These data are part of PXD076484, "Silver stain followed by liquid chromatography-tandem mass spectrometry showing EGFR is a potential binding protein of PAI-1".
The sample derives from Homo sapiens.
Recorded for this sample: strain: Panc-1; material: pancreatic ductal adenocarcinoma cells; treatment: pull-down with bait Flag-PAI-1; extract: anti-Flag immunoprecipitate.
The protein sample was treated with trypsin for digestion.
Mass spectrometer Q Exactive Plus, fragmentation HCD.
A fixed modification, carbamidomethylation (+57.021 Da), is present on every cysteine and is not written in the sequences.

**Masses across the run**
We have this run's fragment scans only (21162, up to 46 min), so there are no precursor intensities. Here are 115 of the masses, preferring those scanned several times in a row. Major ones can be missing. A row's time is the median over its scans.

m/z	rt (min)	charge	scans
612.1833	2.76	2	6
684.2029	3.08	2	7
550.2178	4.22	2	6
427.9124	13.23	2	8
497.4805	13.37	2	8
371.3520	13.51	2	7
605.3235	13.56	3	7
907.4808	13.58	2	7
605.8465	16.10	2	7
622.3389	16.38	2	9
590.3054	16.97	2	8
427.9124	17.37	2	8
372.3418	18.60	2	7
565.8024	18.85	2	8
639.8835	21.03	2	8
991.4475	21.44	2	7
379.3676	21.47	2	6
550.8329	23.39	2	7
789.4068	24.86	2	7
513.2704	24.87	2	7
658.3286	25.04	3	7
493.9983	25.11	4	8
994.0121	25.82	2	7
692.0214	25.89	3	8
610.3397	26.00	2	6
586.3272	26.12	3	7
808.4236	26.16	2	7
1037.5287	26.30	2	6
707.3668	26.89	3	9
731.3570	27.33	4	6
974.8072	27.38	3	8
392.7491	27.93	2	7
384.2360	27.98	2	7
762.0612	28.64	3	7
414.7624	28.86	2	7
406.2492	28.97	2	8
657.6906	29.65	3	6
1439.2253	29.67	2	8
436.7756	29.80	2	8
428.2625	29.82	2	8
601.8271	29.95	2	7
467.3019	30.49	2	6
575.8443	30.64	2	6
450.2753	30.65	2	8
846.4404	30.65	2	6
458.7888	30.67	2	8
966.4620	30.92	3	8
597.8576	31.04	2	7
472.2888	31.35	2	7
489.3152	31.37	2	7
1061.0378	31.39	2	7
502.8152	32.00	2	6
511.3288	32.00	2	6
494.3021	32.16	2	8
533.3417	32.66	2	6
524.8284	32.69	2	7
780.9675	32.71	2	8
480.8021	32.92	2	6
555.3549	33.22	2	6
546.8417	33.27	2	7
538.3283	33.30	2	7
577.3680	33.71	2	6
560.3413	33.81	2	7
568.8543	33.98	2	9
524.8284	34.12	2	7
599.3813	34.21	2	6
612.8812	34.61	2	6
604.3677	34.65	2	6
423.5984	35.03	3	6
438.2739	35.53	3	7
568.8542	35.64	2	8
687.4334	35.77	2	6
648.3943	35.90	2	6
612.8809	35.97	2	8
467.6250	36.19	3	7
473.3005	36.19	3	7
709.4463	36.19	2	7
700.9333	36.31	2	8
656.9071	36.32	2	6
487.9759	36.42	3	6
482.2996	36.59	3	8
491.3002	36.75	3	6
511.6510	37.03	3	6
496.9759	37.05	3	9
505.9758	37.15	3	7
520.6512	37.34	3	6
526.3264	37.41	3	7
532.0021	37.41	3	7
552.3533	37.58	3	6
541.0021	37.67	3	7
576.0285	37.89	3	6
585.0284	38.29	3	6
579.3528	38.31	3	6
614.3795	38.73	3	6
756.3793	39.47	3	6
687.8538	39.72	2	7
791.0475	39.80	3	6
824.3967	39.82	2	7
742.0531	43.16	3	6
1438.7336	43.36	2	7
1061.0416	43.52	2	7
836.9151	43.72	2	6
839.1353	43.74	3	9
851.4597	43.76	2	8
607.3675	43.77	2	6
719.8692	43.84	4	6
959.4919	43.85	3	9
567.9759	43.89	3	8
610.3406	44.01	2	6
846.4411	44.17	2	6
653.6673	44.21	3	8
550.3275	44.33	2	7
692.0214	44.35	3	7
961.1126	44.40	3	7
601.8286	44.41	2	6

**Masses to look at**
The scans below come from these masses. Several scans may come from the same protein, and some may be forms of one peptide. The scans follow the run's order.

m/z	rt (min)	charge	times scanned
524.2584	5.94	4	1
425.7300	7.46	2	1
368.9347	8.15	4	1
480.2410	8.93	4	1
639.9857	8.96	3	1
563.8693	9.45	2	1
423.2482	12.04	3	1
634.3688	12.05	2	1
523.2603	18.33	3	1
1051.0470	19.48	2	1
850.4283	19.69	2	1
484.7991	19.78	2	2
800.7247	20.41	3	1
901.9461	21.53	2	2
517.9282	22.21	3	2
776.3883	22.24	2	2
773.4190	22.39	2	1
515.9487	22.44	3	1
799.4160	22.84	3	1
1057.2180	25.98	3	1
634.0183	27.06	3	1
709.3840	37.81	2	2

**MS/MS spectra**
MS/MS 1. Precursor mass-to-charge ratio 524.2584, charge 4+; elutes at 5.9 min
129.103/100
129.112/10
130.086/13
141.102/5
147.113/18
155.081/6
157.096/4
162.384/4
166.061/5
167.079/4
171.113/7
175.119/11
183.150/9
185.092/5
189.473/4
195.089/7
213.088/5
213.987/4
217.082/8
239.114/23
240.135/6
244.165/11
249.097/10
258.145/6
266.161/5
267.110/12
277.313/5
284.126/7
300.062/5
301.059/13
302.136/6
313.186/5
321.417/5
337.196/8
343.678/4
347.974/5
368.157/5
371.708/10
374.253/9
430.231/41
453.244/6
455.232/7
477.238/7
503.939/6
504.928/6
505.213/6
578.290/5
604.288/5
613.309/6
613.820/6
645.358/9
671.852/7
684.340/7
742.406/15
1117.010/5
Candidates:
  THEHVSEKTSESPSKPGEK (90%)
Source protein: Isoform 5 of Calpastatin (CAST, P20810-5)
Ion assignments:
  129.10 y1-18
  130.09 y1-17
  147.11 y1
  239.11 b2
  258.15 y2-18
  284.13 int(PGE)
  313.19 int(PSK)
  368.16 b3
  371.71 y7(2+)
  430.23 y4
  505.21 b4
  604.29 b5
  645.36 y6
  742.41 y7

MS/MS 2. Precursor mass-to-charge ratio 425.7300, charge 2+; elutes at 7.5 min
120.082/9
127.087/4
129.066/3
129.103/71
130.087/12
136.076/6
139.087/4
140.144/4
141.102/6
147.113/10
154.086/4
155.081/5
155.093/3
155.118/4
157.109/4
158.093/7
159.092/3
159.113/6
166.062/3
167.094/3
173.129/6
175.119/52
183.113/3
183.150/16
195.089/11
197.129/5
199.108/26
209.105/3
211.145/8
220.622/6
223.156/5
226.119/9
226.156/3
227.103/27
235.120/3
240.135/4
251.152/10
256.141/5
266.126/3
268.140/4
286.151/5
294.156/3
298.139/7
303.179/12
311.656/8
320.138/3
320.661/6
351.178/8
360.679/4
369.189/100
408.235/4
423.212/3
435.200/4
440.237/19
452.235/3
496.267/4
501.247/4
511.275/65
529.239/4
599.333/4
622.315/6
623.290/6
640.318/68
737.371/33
Candidates:
  LPEAHQR (99%)
Source protein: Valine--tRNA ligase (VARS1, P26640)
Ion assignments:
  157.11 y1-18
  158.09 y1-17
  175.12 y1
  183.15 a2
  199.11 int(PE-28)
  209.11 int(AH)
  211.15 b2
  227.10 int(PE)
  256.14 y4(2+)
  266.13 int(HQ)
  286.15 y2-17
  298.14 int(PEA)
  303.18 y2
  311.66 y5-18(2+)
  320.66 y5(2+)
  360.68 y6-17(2+)
  369.19 y6(2+)
  423.21 y3-17
  435.20 int(PEAH)
  440.24 y3
  511.28 y4
  623.29 y5-17
  640.32 y5
  737.37 y6

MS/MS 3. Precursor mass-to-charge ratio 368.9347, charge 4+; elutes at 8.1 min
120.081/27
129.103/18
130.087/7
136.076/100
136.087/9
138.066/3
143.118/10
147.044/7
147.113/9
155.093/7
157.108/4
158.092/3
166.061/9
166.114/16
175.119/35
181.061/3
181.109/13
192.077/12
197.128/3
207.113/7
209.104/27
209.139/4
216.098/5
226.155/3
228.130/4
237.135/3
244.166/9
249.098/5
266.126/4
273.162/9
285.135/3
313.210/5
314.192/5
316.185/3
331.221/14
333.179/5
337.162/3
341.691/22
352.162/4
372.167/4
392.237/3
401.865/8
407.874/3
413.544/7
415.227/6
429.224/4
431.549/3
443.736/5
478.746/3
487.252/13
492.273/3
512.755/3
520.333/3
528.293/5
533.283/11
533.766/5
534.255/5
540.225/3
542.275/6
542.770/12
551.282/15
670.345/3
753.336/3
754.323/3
Candidates:
  YAHQSGFHVDRR (99%)
Source protein: Isoleucine--tRNA ligase, cytoplasmic (IARS1, P41252)
Ion assignments:
  120.08 immonium F
  136.08 immonium Y
  157.11 y1-18
  158.09 y1-17
  166.11 y2(2+)
  175.12 y1
  181.11 int(AH-28)
  207.11 a2
  209.10 int(AH)
  209.14 int(HV-28)
  216.10 int(QS)
  228.13 y5(3+)
  237.14 int(HV)
  266.13 int(HQ)
  273.16 y4(2+)
  285.14 int(FH)
  313.21 y2-18
  314.19 y2-17
  331.22 y2
  333.18 y5-17(2+)
  337.16 int(AHQ)
  341.69 y5(2+)
  352.16 int(HVD)
  372.17 b3
  413.54 y10(3+)
  415.23 y6(2+)
  429.22 y3-17
  443.74 y7(2+)
  487.25 y8(2+)
  528.29 y4-17
  542.28 y9-18(2+)
  542.77 y9-17(2+)
  551.28 y9(2+)

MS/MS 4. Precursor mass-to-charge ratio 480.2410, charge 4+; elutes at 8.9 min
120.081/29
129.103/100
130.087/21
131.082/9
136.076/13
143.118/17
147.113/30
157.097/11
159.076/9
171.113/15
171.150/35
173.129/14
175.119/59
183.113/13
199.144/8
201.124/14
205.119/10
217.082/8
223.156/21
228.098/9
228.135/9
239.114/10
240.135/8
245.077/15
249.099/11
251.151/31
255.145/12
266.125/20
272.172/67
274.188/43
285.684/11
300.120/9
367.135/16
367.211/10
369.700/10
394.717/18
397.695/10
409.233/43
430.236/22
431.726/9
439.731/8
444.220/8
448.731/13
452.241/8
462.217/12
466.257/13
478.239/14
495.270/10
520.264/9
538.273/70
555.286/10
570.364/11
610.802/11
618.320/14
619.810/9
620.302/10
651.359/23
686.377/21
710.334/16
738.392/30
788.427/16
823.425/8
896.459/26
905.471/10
Candidates:
  KTHQPSDEVGTSIEHPR (99%)
Source protein: Ribonucleases P/MRP protein subunit POP1 (POP1, Q99575)
Ion assignments:
  175.12 y1
  205.12 y3(2+)
  255.15 y2-17
  272.17 y2
  300.12 int(PSD)
  367.21 b3
  369.70 y6(2+)
  397.70 b7(2+)
  409.23 y3
  439.73 y8-18(2+)
  448.73 y8(2+)
  462.22 b8(2+)
  478.24 b4-17
  495.27 b4
  520.26 y4-18
  538.27 y4
  620.30 y11(2+)
  651.36 y5
  738.39 y6
  896.46 y8

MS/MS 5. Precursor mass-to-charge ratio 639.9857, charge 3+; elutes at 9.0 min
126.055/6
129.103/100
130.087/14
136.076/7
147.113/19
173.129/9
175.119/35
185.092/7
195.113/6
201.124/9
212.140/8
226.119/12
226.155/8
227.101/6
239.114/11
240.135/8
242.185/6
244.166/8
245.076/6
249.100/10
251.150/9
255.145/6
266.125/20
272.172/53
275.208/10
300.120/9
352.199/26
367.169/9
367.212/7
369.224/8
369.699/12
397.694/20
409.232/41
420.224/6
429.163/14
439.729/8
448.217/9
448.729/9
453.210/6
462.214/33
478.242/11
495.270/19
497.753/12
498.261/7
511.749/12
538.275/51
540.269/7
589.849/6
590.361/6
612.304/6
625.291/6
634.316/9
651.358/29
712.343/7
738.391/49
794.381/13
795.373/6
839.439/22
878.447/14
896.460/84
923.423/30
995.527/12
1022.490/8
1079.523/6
The same neutral mass as scan 4, at another charge and at about the same time. Shared peaks include that scan's y2, y3, y4, y5, y6, y6(2+), y8 and y8(2+).
Candidates:
  KTHQPSDEVGTSIEHPR (99%)
Source protein: Ribonucleases P/MRP protein subunit POP1 (POP1, Q99575)
Ion assignments:
  173.13 int(SI-28)
  175.12 y1
  185.09 int(PS)
  201.12 int(SI)
  212.14 b2-18
  226.12 int(QP)
  239.11 int(TH)
  245.08 int(DE)
  255.15 y2-17
  266.13 int(HQ)
  272.17 y2
  300.12 int(PSD)
  367.21 b3
  369.70 y6(2+)
  397.69 b7(2+)
  409.23 y3
  420.22 y7(2+)
  429.16 int(PSDE)
  439.73 y8-18(2+)
  448.73 y8(2+)
  453.21 b8-18(2+)
  462.21 b8(2+)
  478.24 b4-17
  495.27 b4
  511.75 b9(2+)
  538.28 y4
  625.29 b12-18(2+)
  634.32 parent-17(3+)
  651.36 y5
  712.34 y13(2+)
  738.39 y6
  794.38 b7
  839.44 y7
  878.45 y8-18
  896.46 y8
  923.42 b8
  995.53 y9
  1022.49 b9
  1079.52 b10

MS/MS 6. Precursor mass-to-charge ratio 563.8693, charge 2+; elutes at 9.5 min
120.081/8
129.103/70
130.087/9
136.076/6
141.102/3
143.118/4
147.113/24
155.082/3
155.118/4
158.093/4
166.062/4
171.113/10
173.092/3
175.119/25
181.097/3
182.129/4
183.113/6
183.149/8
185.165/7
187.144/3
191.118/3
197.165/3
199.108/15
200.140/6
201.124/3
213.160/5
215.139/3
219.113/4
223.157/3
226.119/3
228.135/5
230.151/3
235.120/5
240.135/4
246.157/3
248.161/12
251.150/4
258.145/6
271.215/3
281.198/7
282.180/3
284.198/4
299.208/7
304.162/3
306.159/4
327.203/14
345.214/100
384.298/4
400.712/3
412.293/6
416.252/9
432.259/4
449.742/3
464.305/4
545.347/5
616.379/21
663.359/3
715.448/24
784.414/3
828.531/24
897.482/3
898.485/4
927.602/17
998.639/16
Candidates:
  KAVLVALKER (99%)
Source protein: Valine--tRNA ligase (VARS1, P26640)
Ion assignments:
  158.09 y1-17
  175.12 y1
  182.13 b2-18
  183.11 b2-17
  200.14 b2
  271.22 a3
  281.20 b3-18
  282.18 b3-17
  284.20 int(AVL)
  299.21 b3
  304.16 y2
  384.30 a4
  412.29 b4
  432.26 y3
  464.31 y8(2+)
  545.35 y4
  616.38 y5
  715.45 y6
  828.53 y7
  927.60 y8
  998.64 y9

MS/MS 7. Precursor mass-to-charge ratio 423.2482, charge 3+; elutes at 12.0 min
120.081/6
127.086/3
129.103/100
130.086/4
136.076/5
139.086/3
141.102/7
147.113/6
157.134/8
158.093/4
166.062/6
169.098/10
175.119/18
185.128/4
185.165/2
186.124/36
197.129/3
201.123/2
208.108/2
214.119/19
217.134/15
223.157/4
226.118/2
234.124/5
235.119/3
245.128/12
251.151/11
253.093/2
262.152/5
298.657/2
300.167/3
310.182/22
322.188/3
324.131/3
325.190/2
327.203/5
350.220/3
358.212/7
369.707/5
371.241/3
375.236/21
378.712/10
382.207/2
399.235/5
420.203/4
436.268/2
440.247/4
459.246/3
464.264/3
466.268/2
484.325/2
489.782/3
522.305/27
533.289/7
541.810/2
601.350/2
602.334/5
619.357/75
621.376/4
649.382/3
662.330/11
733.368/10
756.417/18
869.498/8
Candidates:
  GKNVIHPFLSR (99%)
Source protein: Valine--tRNA ligase (VARS1, P26640)
Ion assignments:
  120.08 immonium F
  158.09 y1-17
  169.10 b2-17
  175.12 y1
  186.12 b2
  201.12 int(LS)
  214.12 int(NV)
  223.16 int(IH-28)
  235.12 int(HP)
  245.13 y2-17
  251.15 int(IH)
  262.15 y2
  300.17 b3
  310.18 y5(2+)
  325.19 b6(2+)
  327.20 int(NVI)
  350.22 int(VIH)
  358.21 y3-17
  369.71 y6-18(2+)
  371.24 a4
  375.24 y3
  378.71 y6(2+)
  382.21 b4-17
  399.24 b4
  464.26 int(NVIH)
  522.31 y4
  541.81 y9(2+)
  601.35 y5-18
  602.33 y5-17
  619.36 y5
  649.38 b6
  756.42 y6
  869.50 y7

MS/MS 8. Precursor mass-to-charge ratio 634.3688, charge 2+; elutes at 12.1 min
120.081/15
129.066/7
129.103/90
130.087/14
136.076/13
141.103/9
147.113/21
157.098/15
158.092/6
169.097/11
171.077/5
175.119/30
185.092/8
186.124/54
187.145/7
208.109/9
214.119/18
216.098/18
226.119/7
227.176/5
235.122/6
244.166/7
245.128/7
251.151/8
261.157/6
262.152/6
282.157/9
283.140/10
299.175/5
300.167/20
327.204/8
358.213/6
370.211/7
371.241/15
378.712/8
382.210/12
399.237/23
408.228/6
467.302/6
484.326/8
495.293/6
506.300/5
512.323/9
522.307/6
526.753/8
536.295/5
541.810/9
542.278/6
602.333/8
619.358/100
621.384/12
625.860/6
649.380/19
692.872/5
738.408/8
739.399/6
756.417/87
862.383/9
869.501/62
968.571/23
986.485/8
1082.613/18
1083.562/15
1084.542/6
The same neutral mass as scan 7, in a different charge state and at about the same time. Shared peaks include that scan's y1, y2, y4, y5, y6, y6(2+), y7 and y9(2+).
Candidates:
  GKNVIHPFLSR (99%)
Source protein: Valine--tRNA ligase (VARS1, P26640)
Ion assignments:
  120.08 immonium F
  158.09 y1-17
  169.10 b2-17
  175.12 y1
  186.12 b2
  214.12 int(NV)
  235.12 int(HP)
  245.13 y2-17
  251.15 int(IH)
  262.15 y2
  282.16 b3-18
  283.14 b3-17
  300.17 b3
  327.20 int(NVI)
  358.21 y3-17
  371.24 a4
  378.71 y6(2+)
  382.21 b4-17
  399.24 b4
  484.33 a5
  495.29 b5-17
  512.32 b5
  522.31 y4
  541.81 y9(2+)
  602.33 y5-17
  619.36 y5
  621.38 a6
  625.86 parent-17(2+)
  649.38 b6
  738.41 y6-18
  756.42 y6
  869.50 y7
  968.57 y8
  1082.61 y9

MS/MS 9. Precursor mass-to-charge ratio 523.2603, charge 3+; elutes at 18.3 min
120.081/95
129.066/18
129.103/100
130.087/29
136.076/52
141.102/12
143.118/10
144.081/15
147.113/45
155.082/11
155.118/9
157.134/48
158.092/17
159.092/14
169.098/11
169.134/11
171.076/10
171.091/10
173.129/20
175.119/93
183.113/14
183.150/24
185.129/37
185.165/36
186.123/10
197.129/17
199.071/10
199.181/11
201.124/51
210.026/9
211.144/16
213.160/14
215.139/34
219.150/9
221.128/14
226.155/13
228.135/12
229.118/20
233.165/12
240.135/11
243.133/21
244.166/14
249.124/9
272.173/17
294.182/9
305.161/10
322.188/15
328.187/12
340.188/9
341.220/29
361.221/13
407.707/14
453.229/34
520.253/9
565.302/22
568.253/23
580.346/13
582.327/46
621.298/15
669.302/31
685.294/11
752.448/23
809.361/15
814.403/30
Candidates:
  KPLENLGM[+15.9949]TDMFR (99%)
Source protein: Plasminogen activator inhibitor 1 (SERPINE1, P05121)
Ion assignments:
  120.08 immonium F
  158.09 y1-17
  175.12 y1
  226.16 b2
  305.16 y2-17
  322.19 y2
  340.19 int(PLE)
  453.23 y3
  565.30 b5-17
  568.25 y4
  582.33 b5
  669.30 y5
  809.36 y7-64

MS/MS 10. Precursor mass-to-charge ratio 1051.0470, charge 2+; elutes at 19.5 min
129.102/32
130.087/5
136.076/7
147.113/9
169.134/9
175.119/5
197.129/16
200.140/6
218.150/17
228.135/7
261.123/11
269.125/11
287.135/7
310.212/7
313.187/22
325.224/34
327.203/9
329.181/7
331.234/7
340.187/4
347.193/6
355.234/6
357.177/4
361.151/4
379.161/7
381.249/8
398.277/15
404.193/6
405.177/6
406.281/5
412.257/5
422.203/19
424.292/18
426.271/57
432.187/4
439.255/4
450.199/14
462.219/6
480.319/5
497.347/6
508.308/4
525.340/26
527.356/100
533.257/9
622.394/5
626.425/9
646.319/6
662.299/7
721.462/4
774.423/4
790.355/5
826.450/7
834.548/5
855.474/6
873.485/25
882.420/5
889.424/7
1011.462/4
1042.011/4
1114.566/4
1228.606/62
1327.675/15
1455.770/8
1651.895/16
Candidates:
  AASGYPVKVPLEVQEADEAK (99%)
Source protein: Valine--tRNA ligase (VARS1, P26640)
Ion assignments:
  129.10 y1-18
  130.09 y1-17
  136.08 immonium Y
  147.11 y1
  200.14 y2-18
  218.15 y2
  269.13 b4-18
  287.14 b4
  310.21 int(VPL)
  325.22 int(PVK)
  329.18 y3-18
  340.19 int(PLE)
  347.19 y3
  357.18 int(EVQ)
  379.16 int(ASGY)
  405.18 int(SGYP)
  422.20 a5
  424.29 int(PVKV)
  432.19 b5-18
  439.26 int(VPLE)
  450.20 b5
  462.22 y4
  533.26 y5
  646.32 b7
  662.30 y6
  790.36 y7
  826.45 y15(2+)
  855.47 b9-18
  873.49 b9
  889.42 y8
  1228.61 y11
  1327.68 y12
  1455.77 y13
  1651.90 y15

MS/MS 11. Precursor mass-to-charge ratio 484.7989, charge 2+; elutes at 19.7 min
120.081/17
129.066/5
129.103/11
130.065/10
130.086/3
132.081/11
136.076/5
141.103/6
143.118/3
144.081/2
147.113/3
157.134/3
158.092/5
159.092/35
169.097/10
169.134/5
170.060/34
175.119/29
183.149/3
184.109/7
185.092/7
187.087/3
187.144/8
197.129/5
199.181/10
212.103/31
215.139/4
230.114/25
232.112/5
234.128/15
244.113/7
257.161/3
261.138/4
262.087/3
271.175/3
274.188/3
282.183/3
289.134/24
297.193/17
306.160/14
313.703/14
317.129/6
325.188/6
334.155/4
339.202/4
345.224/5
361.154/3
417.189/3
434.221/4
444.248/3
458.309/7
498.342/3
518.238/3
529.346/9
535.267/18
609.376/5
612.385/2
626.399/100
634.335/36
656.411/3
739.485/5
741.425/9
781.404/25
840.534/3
Candidates:
  GATLPALGLR (99%)
Source protein: Valine--tRNA ligase (VARS1, P26640)
Ion assignments:
  129.07 b2
  158.09 y1-17
  175.12 y1
  212.10 b3-18
  230.11 b3
  271.18 y2-17
  282.18 int(LPA)
  313.70 y6(2+)
  325.19 b4-18
  339.20 int(PALG)
  345.22 y3
  458.31 y4
  529.35 y5
  609.38 y6-17
  626.40 y6
  739.49 y7
  840.53 y8

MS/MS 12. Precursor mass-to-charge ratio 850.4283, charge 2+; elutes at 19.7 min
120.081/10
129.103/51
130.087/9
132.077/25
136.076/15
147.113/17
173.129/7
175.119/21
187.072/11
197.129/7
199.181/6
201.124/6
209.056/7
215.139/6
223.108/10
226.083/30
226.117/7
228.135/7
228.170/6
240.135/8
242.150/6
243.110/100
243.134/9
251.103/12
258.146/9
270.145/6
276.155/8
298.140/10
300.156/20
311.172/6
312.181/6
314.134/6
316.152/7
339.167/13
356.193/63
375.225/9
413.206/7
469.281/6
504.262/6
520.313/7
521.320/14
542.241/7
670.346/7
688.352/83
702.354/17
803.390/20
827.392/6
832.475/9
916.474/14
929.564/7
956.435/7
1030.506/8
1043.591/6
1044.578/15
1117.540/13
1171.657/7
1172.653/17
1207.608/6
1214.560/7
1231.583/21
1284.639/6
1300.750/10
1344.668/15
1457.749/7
Candidates:
  NQLLNSNLDPSEVEK (99%)
Source protein: Valine--tRNA ligase (VARS1, P26640)
Ion assignments:
  129.10 y1-18
  130.09 y1-17
  147.11 y1
  226.08 b2-17
  228.14 int(LN)
  242.15 int(QL)
  243.11 b2
  258.15 y2-18
  276.16 y2
  298.14 int(SEV-18)
  314.13 int(PSE)
  316.15 int(SEV)
  339.17 b3-17
  356.19 b3
  375.23 y3
  413.21 int(LDPS)
  469.28 b4
  670.35 b6
  688.35 y6
  1030.51 y9
  1117.54 y10
  1214.56 y11-17
  1231.58 y11
  1344.67 y12
  1457.75 y13

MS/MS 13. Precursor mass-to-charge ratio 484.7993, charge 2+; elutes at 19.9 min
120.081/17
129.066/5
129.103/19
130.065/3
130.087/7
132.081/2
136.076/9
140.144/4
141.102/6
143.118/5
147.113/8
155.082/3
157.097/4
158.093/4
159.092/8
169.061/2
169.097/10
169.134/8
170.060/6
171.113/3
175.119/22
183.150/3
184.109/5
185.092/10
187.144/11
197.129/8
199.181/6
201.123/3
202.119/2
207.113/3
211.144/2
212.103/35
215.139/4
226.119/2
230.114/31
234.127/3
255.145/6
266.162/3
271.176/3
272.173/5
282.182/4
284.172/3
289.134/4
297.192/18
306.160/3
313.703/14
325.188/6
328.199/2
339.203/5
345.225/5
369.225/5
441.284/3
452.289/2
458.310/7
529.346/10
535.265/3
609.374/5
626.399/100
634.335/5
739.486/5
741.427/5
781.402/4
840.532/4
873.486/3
Same precursor as scan 11 and at about the same time. Recurring here: that scan's y1, y3, y4, y5, y6, y6(2+), y7 and y8.
Candidates:
  GATLPALGLR (99%)
Source protein: Valine--tRNA ligase (VARS1, P26640)
Ion assignments:
  129.07 b2
  141.10 int(PA-28)
  143.12 int(LG-28)
  158.09 y1-17
  169.10 int(PA)
  171.11 int(LG)
  175.12 y1
  183.15 int(LP-28)
  187.14 int(TL-28)
  197.13 int(TL-18)
  202.12 a3
  211.14 int(LP)
  212.10 b3-18
  215.14 int(TL)
  230.11 b3
  271.18 y2-17
  282.18 int(LPA)
  313.70 y6(2+)
  325.19 b4-18
  328.20 y3-17
  339.20 int(PALG)
  345.23 y3
  441.28 y4-17
  452.29 int(PALGL)
  458.31 y4
  529.35 y5
  609.37 y6-17
  626.40 y6
  739.49 y7
  840.53 y8

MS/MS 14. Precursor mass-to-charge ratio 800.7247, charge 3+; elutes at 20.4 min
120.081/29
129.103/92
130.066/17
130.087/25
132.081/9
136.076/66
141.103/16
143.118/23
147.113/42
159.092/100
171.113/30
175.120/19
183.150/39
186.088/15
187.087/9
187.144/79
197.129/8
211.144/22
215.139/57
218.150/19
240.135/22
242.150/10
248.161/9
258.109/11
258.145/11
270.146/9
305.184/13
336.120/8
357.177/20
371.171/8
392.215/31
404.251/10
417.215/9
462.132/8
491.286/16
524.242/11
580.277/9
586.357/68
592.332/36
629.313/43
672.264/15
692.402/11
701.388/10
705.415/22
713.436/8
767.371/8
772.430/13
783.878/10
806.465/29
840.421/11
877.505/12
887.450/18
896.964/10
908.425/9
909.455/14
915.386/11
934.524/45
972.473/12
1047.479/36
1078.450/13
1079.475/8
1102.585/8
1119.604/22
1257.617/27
Candidates:
  VAADVKEYERENVDTFEASVK isolated at M+1 (40%)
  VAADVKEYEREN[+0.9840]VDTFEASVK (15%)
Deamidation and a 13C precursor both add about 1 Da.
Source protein: Serine/threonine-protein kinase PRP4 homolog (PRP4K, Q13523), if the peptide is right
Ion assignments (top candidate):
  120.08 immonium F
  129.10 y1-18
  130.09 y1-17
  136.08 immonium Y
  143.12 a2
  147.11 y1
  171.11 b2
  242.15 b3
  258.15 y5-18(2+)
  357.18 b4
  404.25 y4
  767.37 y20(3+)
  908.43 y15(2+)
  972.47 y16(2+)

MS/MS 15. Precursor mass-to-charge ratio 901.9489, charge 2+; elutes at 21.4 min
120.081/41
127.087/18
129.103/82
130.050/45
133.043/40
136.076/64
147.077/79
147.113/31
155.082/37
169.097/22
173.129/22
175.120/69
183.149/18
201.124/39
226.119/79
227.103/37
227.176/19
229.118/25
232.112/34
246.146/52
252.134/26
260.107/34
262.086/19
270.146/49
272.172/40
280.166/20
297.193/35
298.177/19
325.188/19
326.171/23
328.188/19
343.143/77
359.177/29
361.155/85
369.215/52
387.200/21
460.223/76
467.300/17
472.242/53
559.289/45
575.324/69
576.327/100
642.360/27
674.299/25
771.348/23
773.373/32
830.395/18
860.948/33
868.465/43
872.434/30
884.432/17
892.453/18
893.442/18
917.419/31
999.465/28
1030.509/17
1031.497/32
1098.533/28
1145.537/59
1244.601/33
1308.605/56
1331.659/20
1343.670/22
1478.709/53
Candidates:
  VTCVVVDISKDDPEVQ (99%)
Ion assignments:
  130.05 y1-17
  133.04 immonium C(cam)
  147.08 y1
  173.13 a2
  201.12 b2
  229.12 y2-17
  246.15 y2
  326.17 int(PEV)
  328.19 int(VDI)
  343.14 b3-18
  359.18 int(CVV)
  361.16 b3
  460.22 b4
  472.24 y4
  559.29 b5
  830.40 y7
  868.47 b8-18
  893.44 parent-17(2+)
  917.42 y8
  1030.51 y9
  1145.54 y10
  1244.60 y11
  1331.66 b12
  1343.67 y12

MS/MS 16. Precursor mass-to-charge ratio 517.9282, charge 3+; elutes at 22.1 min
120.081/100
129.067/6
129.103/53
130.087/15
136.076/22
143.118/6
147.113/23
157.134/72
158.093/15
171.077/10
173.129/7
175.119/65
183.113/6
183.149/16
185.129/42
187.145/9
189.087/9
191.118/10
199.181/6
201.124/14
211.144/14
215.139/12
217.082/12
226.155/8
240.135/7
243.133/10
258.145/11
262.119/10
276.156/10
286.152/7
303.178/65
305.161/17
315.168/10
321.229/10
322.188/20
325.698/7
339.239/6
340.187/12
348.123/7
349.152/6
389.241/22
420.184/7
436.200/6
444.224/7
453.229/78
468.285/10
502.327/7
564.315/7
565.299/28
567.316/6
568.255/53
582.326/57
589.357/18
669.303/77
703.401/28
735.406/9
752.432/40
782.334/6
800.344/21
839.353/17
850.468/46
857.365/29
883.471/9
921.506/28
Compared with scan 9, the neutral mass is about 16.00 Da lighter. Shared peaks include scan 9's b2, b5, y1, y2, y3, y4 and y5.
Candidates:
  KPLENLGMTDMFR (99%)
Source protein: Plasminogen activator inhibitor 1 (SERPINE1, P05121)
Ion assignments:
  120.08 immonium F
  158.09 y1-17
  175.12 y1
  183.15 int(PL-28)
  189.09 int(TD-28)
  211.14 int(PL)
  215.14 int(LE-28)
  217.08 int(TD)
  226.16 b2
  243.13 int(LE)
  305.16 y2-17
  321.23 b3-18
  322.19 y2
  339.24 b3
  340.19 int(PLE)
  348.12 int(MTD)
  420.18 y7-18(2+)
  436.20 y3-17
  453.23 y3
  468.29 b4
  564.32 b5-18
  565.30 b5-17
  567.32 int(PLENL)
  568.26 y4
  582.33 b5
  669.30 y5
  735.41 b7-17
  752.43 b7
  782.33 y6-18
  800.34 y6
  839.35 y7-18
  857.37 y7
  883.47 b8

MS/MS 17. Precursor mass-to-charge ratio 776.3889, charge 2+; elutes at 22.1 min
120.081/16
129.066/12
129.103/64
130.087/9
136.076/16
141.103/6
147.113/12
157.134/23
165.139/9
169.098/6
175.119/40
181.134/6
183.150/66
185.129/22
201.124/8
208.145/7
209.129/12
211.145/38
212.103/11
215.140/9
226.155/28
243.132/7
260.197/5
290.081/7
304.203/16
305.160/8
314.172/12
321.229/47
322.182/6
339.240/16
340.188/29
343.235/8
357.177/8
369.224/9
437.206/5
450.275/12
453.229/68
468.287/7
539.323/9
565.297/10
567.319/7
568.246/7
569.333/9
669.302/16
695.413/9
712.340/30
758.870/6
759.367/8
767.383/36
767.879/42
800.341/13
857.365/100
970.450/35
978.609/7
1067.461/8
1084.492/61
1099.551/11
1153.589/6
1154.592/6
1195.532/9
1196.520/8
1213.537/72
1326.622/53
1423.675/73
Same neutral mass as scan 16, at another charge and at about the same time. Shared peaks include that scan's b2, b3, b4, y1, y3, y5, y6 and y7.
Candidates:
  KPLENLGMTDMFR (99%)
Source protein: Plasminogen activator inhibitor 1 (SERPINE1, P05121)
Ion assignments:
  120.08 immonium F
  175.12 y1
  183.15 int(PL-28)
  208.15 b2-18
  209.13 b2-17
  211.15 int(PL)
  215.14 int(LE-28)
  226.16 b2
  243.13 int(LE)
  305.16 y2-17
  321.23 b3-18
  339.24 b3
  340.19 int(PLE)
  357.18 int(LEN)
  450.28 b4-18
  453.23 y3
  468.29 b4
  565.30 b5-17
  567.32 int(PLENL)
  669.30 y5
  695.41 b6
  712.34 y12(2+)
  767.38 parent-18(2+)
  767.88 parent-17(2+)
  800.34 y6
  857.37 y7
  970.45 y8
  1067.46 y9-17
  1084.49 y9
  1099.55 b10
  1195.53 y10-18
  1196.52 y10-17
  1213.54 y10
  1326.62 y11
  1423.68 y12

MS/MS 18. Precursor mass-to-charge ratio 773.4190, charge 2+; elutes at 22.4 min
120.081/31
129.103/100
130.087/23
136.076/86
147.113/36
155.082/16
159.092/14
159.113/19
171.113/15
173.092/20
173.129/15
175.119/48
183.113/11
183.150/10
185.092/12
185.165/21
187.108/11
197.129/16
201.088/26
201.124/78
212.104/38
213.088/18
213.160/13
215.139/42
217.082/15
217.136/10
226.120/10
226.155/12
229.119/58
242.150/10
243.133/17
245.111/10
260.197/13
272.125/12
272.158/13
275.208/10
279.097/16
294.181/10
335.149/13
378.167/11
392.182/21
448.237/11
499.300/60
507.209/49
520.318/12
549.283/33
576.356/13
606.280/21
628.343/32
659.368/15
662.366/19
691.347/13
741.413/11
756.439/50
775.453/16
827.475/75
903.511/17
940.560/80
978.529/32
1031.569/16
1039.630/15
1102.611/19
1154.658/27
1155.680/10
Candidates:
  DLYDVLAKEPVQR (99%)
Source protein: [F-actin]-monooxygenase MICAL1 (MICAL1, Q8TDZ2)
Ion assignments:
  136.08 immonium Y
  175.12 y1
  185.17 int(VL-28)
  197.13 int(PV)
  201.12 a2
  213.16 int(VL)
  229.12 b2
  279.10 int(YD)
  378.17 int(YDV)
  392.18 b3
  499.30 y4
  507.21 b4
  520.32 y9(2+)
  606.28 b5
  628.34 y5
  659.37 y11(2+)
  756.44 y6
  827.48 y7
  940.56 y8
  1039.63 y9
  1154.66 y10

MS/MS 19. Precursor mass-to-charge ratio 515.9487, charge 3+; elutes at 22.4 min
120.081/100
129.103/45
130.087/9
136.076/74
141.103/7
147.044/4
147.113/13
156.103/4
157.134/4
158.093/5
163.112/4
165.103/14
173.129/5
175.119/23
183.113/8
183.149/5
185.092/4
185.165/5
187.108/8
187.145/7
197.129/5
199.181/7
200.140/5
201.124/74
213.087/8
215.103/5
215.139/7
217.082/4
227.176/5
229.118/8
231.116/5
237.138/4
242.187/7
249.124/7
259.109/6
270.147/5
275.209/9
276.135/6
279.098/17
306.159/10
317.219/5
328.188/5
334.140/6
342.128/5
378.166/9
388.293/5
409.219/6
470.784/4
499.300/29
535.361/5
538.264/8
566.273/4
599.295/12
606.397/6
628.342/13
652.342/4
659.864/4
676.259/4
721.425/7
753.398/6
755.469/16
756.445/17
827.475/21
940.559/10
The same neutral mass as scan 18, in a different charge state and at about the same time. Shared peaks include scan 18's b2, y1, y4, y5, y6, y7 and y8.
Candidates:
  DLYDVLAKEPVQR (99%)
Source protein: [F-actin]-monooxygenase MICAL1 (MICAL1, Q8TDZ2)
Ion assignments:
  136.08 immonium Y
  158.09 y1-17
  175.12 y1
  201.12 a2
  229.12 b2
  306.16 y5-17(2+)
  328.19 int(DVL)
  378.17 int(YDV)
  470.78 y8(2+)
  499.30 y4
  628.34 y5
  756.45 y6
  827.48 y7
  940.56 y8

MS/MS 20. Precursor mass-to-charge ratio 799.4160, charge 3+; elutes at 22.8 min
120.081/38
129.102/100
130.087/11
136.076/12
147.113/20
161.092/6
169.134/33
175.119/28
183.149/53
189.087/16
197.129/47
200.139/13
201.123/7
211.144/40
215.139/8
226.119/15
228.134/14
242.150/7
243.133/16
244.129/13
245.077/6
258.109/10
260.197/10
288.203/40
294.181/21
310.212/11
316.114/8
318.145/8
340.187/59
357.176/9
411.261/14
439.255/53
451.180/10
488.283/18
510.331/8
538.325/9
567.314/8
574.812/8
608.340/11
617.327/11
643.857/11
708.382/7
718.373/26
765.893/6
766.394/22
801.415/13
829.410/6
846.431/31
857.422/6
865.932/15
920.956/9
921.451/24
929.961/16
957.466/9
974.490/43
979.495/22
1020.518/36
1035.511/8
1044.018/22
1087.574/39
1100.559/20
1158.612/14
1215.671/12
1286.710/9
Candidates:
  VPLEVQEADEAKLQQTEAELR (99%)
Source protein: Valine--tRNA ligase (VARS1, P26640)
Ion assignments:
  169.13 a2
  175.12 y1
  183.15 int(PL-28)
  197.13 b2
  200.14 int(AK)
  211.14 int(PL)
  215.14 int(LE-28)
  228.13 int(VQ)
  242.15 int(LQ)
  243.13 int(LE)
  245.08 int(DE)
  258.11 int(QE)
  288.20 y2
  310.21 b3
  316.11 int(EAD)
  340.19 int(PLE)
  357.18 int(EVQ)
  411.26 a4
  439.26 b4
  488.28 y4
  510.33 a5
  538.33 b5
  567.31 int(PLEVQ)
  608.34 y10(2+)
  617.33 y5
  643.86 y11(2+)
  708.38 y12(2+)
  718.37 y6
  765.89 y13(2+)
  766.39 y20(3+)
  801.42 y14(2+)
  829.41 y7-17
  846.43 y7
  857.42 y15-17(2+)
  865.93 y15(2+)
  920.96 y16-18(2+)
  921.45 y16-17(2+)
  929.96 y16(2+)
  957.47 y8-17
  974.49 y8
  979.50 y17(2+)
  1035.51 y18-17(2+)
  1044.02 y18(2+)
  1087.57 y9
  1100.56 y19(2+)
  1215.67 y10
  1286.71 y11

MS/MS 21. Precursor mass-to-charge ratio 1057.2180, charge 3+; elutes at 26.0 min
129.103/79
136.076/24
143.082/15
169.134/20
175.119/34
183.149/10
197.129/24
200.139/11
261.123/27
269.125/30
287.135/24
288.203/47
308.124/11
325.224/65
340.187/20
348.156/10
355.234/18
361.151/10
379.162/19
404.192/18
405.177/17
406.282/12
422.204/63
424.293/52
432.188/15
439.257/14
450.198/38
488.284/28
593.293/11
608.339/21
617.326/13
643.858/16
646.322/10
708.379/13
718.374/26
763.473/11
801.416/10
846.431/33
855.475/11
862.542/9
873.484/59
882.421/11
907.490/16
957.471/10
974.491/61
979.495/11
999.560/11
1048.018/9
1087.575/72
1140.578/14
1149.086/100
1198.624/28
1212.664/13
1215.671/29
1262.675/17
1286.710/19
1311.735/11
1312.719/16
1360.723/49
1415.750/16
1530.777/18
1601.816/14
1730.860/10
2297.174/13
Compared with scan 20, this peptide measures about 773.41 Da heavier. The peaks in common include that scan's y9, y10, y10(2+), y11, y11(2+), y12(2+), y14(2+) and y17(2+). Shifted by that mass: scan 20's b4 to 1212.66 (b12 here), b5 to 1311.74 (b13 here).
Candidates:
  AASGYPVKVPLEVQEADEAKLQQTEAELR (99%)
Source protein: Valine--tRNA ligase (VARS1, P26640)
Ion assignments:
  136.08 immonium Y
  143.08 b2
  169.13 int(PV-28)
  175.12 y1
  197.13 int(PV)
  200.14 int(AK)
  261.12 int(YP)
  269.13 b4-18
  287.14 b4
  288.20 y2
  308.12 int(SGY)
  325.22 int(PVK)
  340.19 int(PLE)
  379.16 int(ASGY)
  405.18 int(SGYP)
  422.20 a5
  424.29 int(PVKV)
  432.19 b5-18
  439.26 int(VPLE)
  450.20 b5
  488.28 y4
  608.34 y10(2+)
  617.33 y5
  643.86 y11(2+)
  646.32 b7
  708.38 y12(2+)
  718.37 y6
  801.42 y14(2+)
  846.43 y7
  855.48 b9-18
  873.48 b9
  957.47 y8-17
  974.49 y8
  979.50 y17(2+)
  1087.58 y9
  1140.58 y20-17(2+)
  1149.09 y20(2+)
  1198.62 y21(2+)
  1212.66 b12
  1215.67 y10
  1262.68 y22(2+)
  1286.71 y11
  1311.74 b13
  1360.72 y24(2+)
  1415.75 y12
  1530.78 y13
  1601.82 y14
  1730.86 y15
  2297.17 y20

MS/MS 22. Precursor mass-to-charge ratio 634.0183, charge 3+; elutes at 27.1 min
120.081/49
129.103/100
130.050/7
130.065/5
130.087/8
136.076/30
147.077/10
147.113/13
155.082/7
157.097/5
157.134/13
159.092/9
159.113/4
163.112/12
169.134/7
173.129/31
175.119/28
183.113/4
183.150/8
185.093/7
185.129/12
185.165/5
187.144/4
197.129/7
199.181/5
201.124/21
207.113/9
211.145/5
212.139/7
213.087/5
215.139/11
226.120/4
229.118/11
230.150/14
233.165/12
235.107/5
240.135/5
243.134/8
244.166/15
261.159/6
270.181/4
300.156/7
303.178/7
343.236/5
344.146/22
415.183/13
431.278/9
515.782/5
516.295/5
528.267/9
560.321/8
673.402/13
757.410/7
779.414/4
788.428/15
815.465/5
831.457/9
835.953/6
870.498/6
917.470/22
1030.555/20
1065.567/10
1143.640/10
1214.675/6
Candidates:
  TKLDDLALLEDLEKQR (99%)
Source protein: Serine/threonine-protein kinase PRP4 homolog (PRP4K, Q13523)
Ion assignments:
  175.12 y1
  212.14 b2-18
  230.15 b2
  300.16 int(DLA)
  303.18 y2
  343.24 b3
  344.15 int(LDD)
  415.18 int(DDLA)
  431.28 y3
  515.78 y8(2+)
  560.32 y4
  673.40 y5
  757.41 b7
  779.41 y13(2+)
  788.43 y6
  835.95 y14(2+)
  870.50 b8
  917.47 y7
  1030.56 y8
  1143.64 y9
  1214.68 y10

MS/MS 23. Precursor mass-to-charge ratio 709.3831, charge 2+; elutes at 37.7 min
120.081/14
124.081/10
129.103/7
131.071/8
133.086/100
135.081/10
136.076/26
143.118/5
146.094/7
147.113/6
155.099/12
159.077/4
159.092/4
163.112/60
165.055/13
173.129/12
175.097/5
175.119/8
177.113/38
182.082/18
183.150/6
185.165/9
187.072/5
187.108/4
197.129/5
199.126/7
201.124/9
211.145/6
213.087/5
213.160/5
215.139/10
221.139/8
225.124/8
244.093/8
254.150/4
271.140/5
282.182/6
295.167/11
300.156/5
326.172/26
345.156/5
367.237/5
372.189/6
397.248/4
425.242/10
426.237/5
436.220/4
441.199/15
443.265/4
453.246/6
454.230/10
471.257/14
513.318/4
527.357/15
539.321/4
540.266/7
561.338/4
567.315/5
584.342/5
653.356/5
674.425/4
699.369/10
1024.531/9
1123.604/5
Candidates:
  SLGNVIDPLDVIY (99%)
Source protein: Valine--tRNA ligase (VARS1, P26640)
Ion assignments:
  136.08 immonium Y
  173.13 a2
  182.08 y1
  201.12 b2
  271.14 int(GNV)
  295.17 y2
  326.17 int(IDP)
  372.19 b4
  425.24 int(VIDP)
  441.20 int(DPLD)
  443.27 a5
  453.25 b5-18
  454.23 b5-17
  471.26 b5
  567.32 b6-17
  584.34 b6
  699.37 b7
  1024.53 b10
  1123.60 b11

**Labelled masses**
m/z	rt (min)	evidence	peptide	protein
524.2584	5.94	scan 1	THEHVSEKTSESPSKPGEK	CAST
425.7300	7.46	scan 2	LPEAHQR	VARS1
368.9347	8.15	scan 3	YAHQSGFHVDRR	IARS1
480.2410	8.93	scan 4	KTHQPSDEVGTSIEHPR	POP1
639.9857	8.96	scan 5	KTHQPSDEVGTSIEHPR	POP1
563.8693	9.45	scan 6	KAVLVALKER	VARS1
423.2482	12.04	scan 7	GKNVIHPFLSR	VARS1
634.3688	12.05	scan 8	GKNVIHPFLSR	VARS1
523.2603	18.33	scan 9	KPLENLGM[+15.9949]TDMFR	SERPINE1
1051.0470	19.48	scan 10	AASGYPVKVPLEVQEADEAK	VARS1
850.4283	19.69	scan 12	NQLLNSNLDPSEVEK	VARS1
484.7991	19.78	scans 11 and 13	GATLPALGLR	VARS1
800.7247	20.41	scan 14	VAADVKEYERENVDTFEASVK isolated at M+1 (only a guess)	PRP4K, if the peptide is right
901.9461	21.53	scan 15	VTCVVVDISKDDPEVQ	-
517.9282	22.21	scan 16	KPLENLGMTDMFR	SERPINE1
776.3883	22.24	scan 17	KPLENLGMTDMFR	SERPINE1
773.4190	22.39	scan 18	DLYDVLAKEPVQR	MICAL1
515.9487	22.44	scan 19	DLYDVLAKEPVQR	MICAL1
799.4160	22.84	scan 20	VPLEVQEADEAKLQQTEAELR	VARS1
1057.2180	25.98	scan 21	AASGYPVKVPLEVQEADEAKLQQTEAELR	VARS1
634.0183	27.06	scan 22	TKLDDLALLEDLEKQR	PRP4K
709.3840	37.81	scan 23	SLGNVIDPLDVIY	VARS1

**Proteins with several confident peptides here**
- Scans 2, 6, 7, 8, 10, 11, 12, 13, 20, 21 and 23: 9 peptides of Valine--tRNA ligase (VARS1, P26640). These scans cover residues 113-122, 561-571, 638-647, 701-707, 866-878, 887-901 and 1223-1251 of its 1264 residues.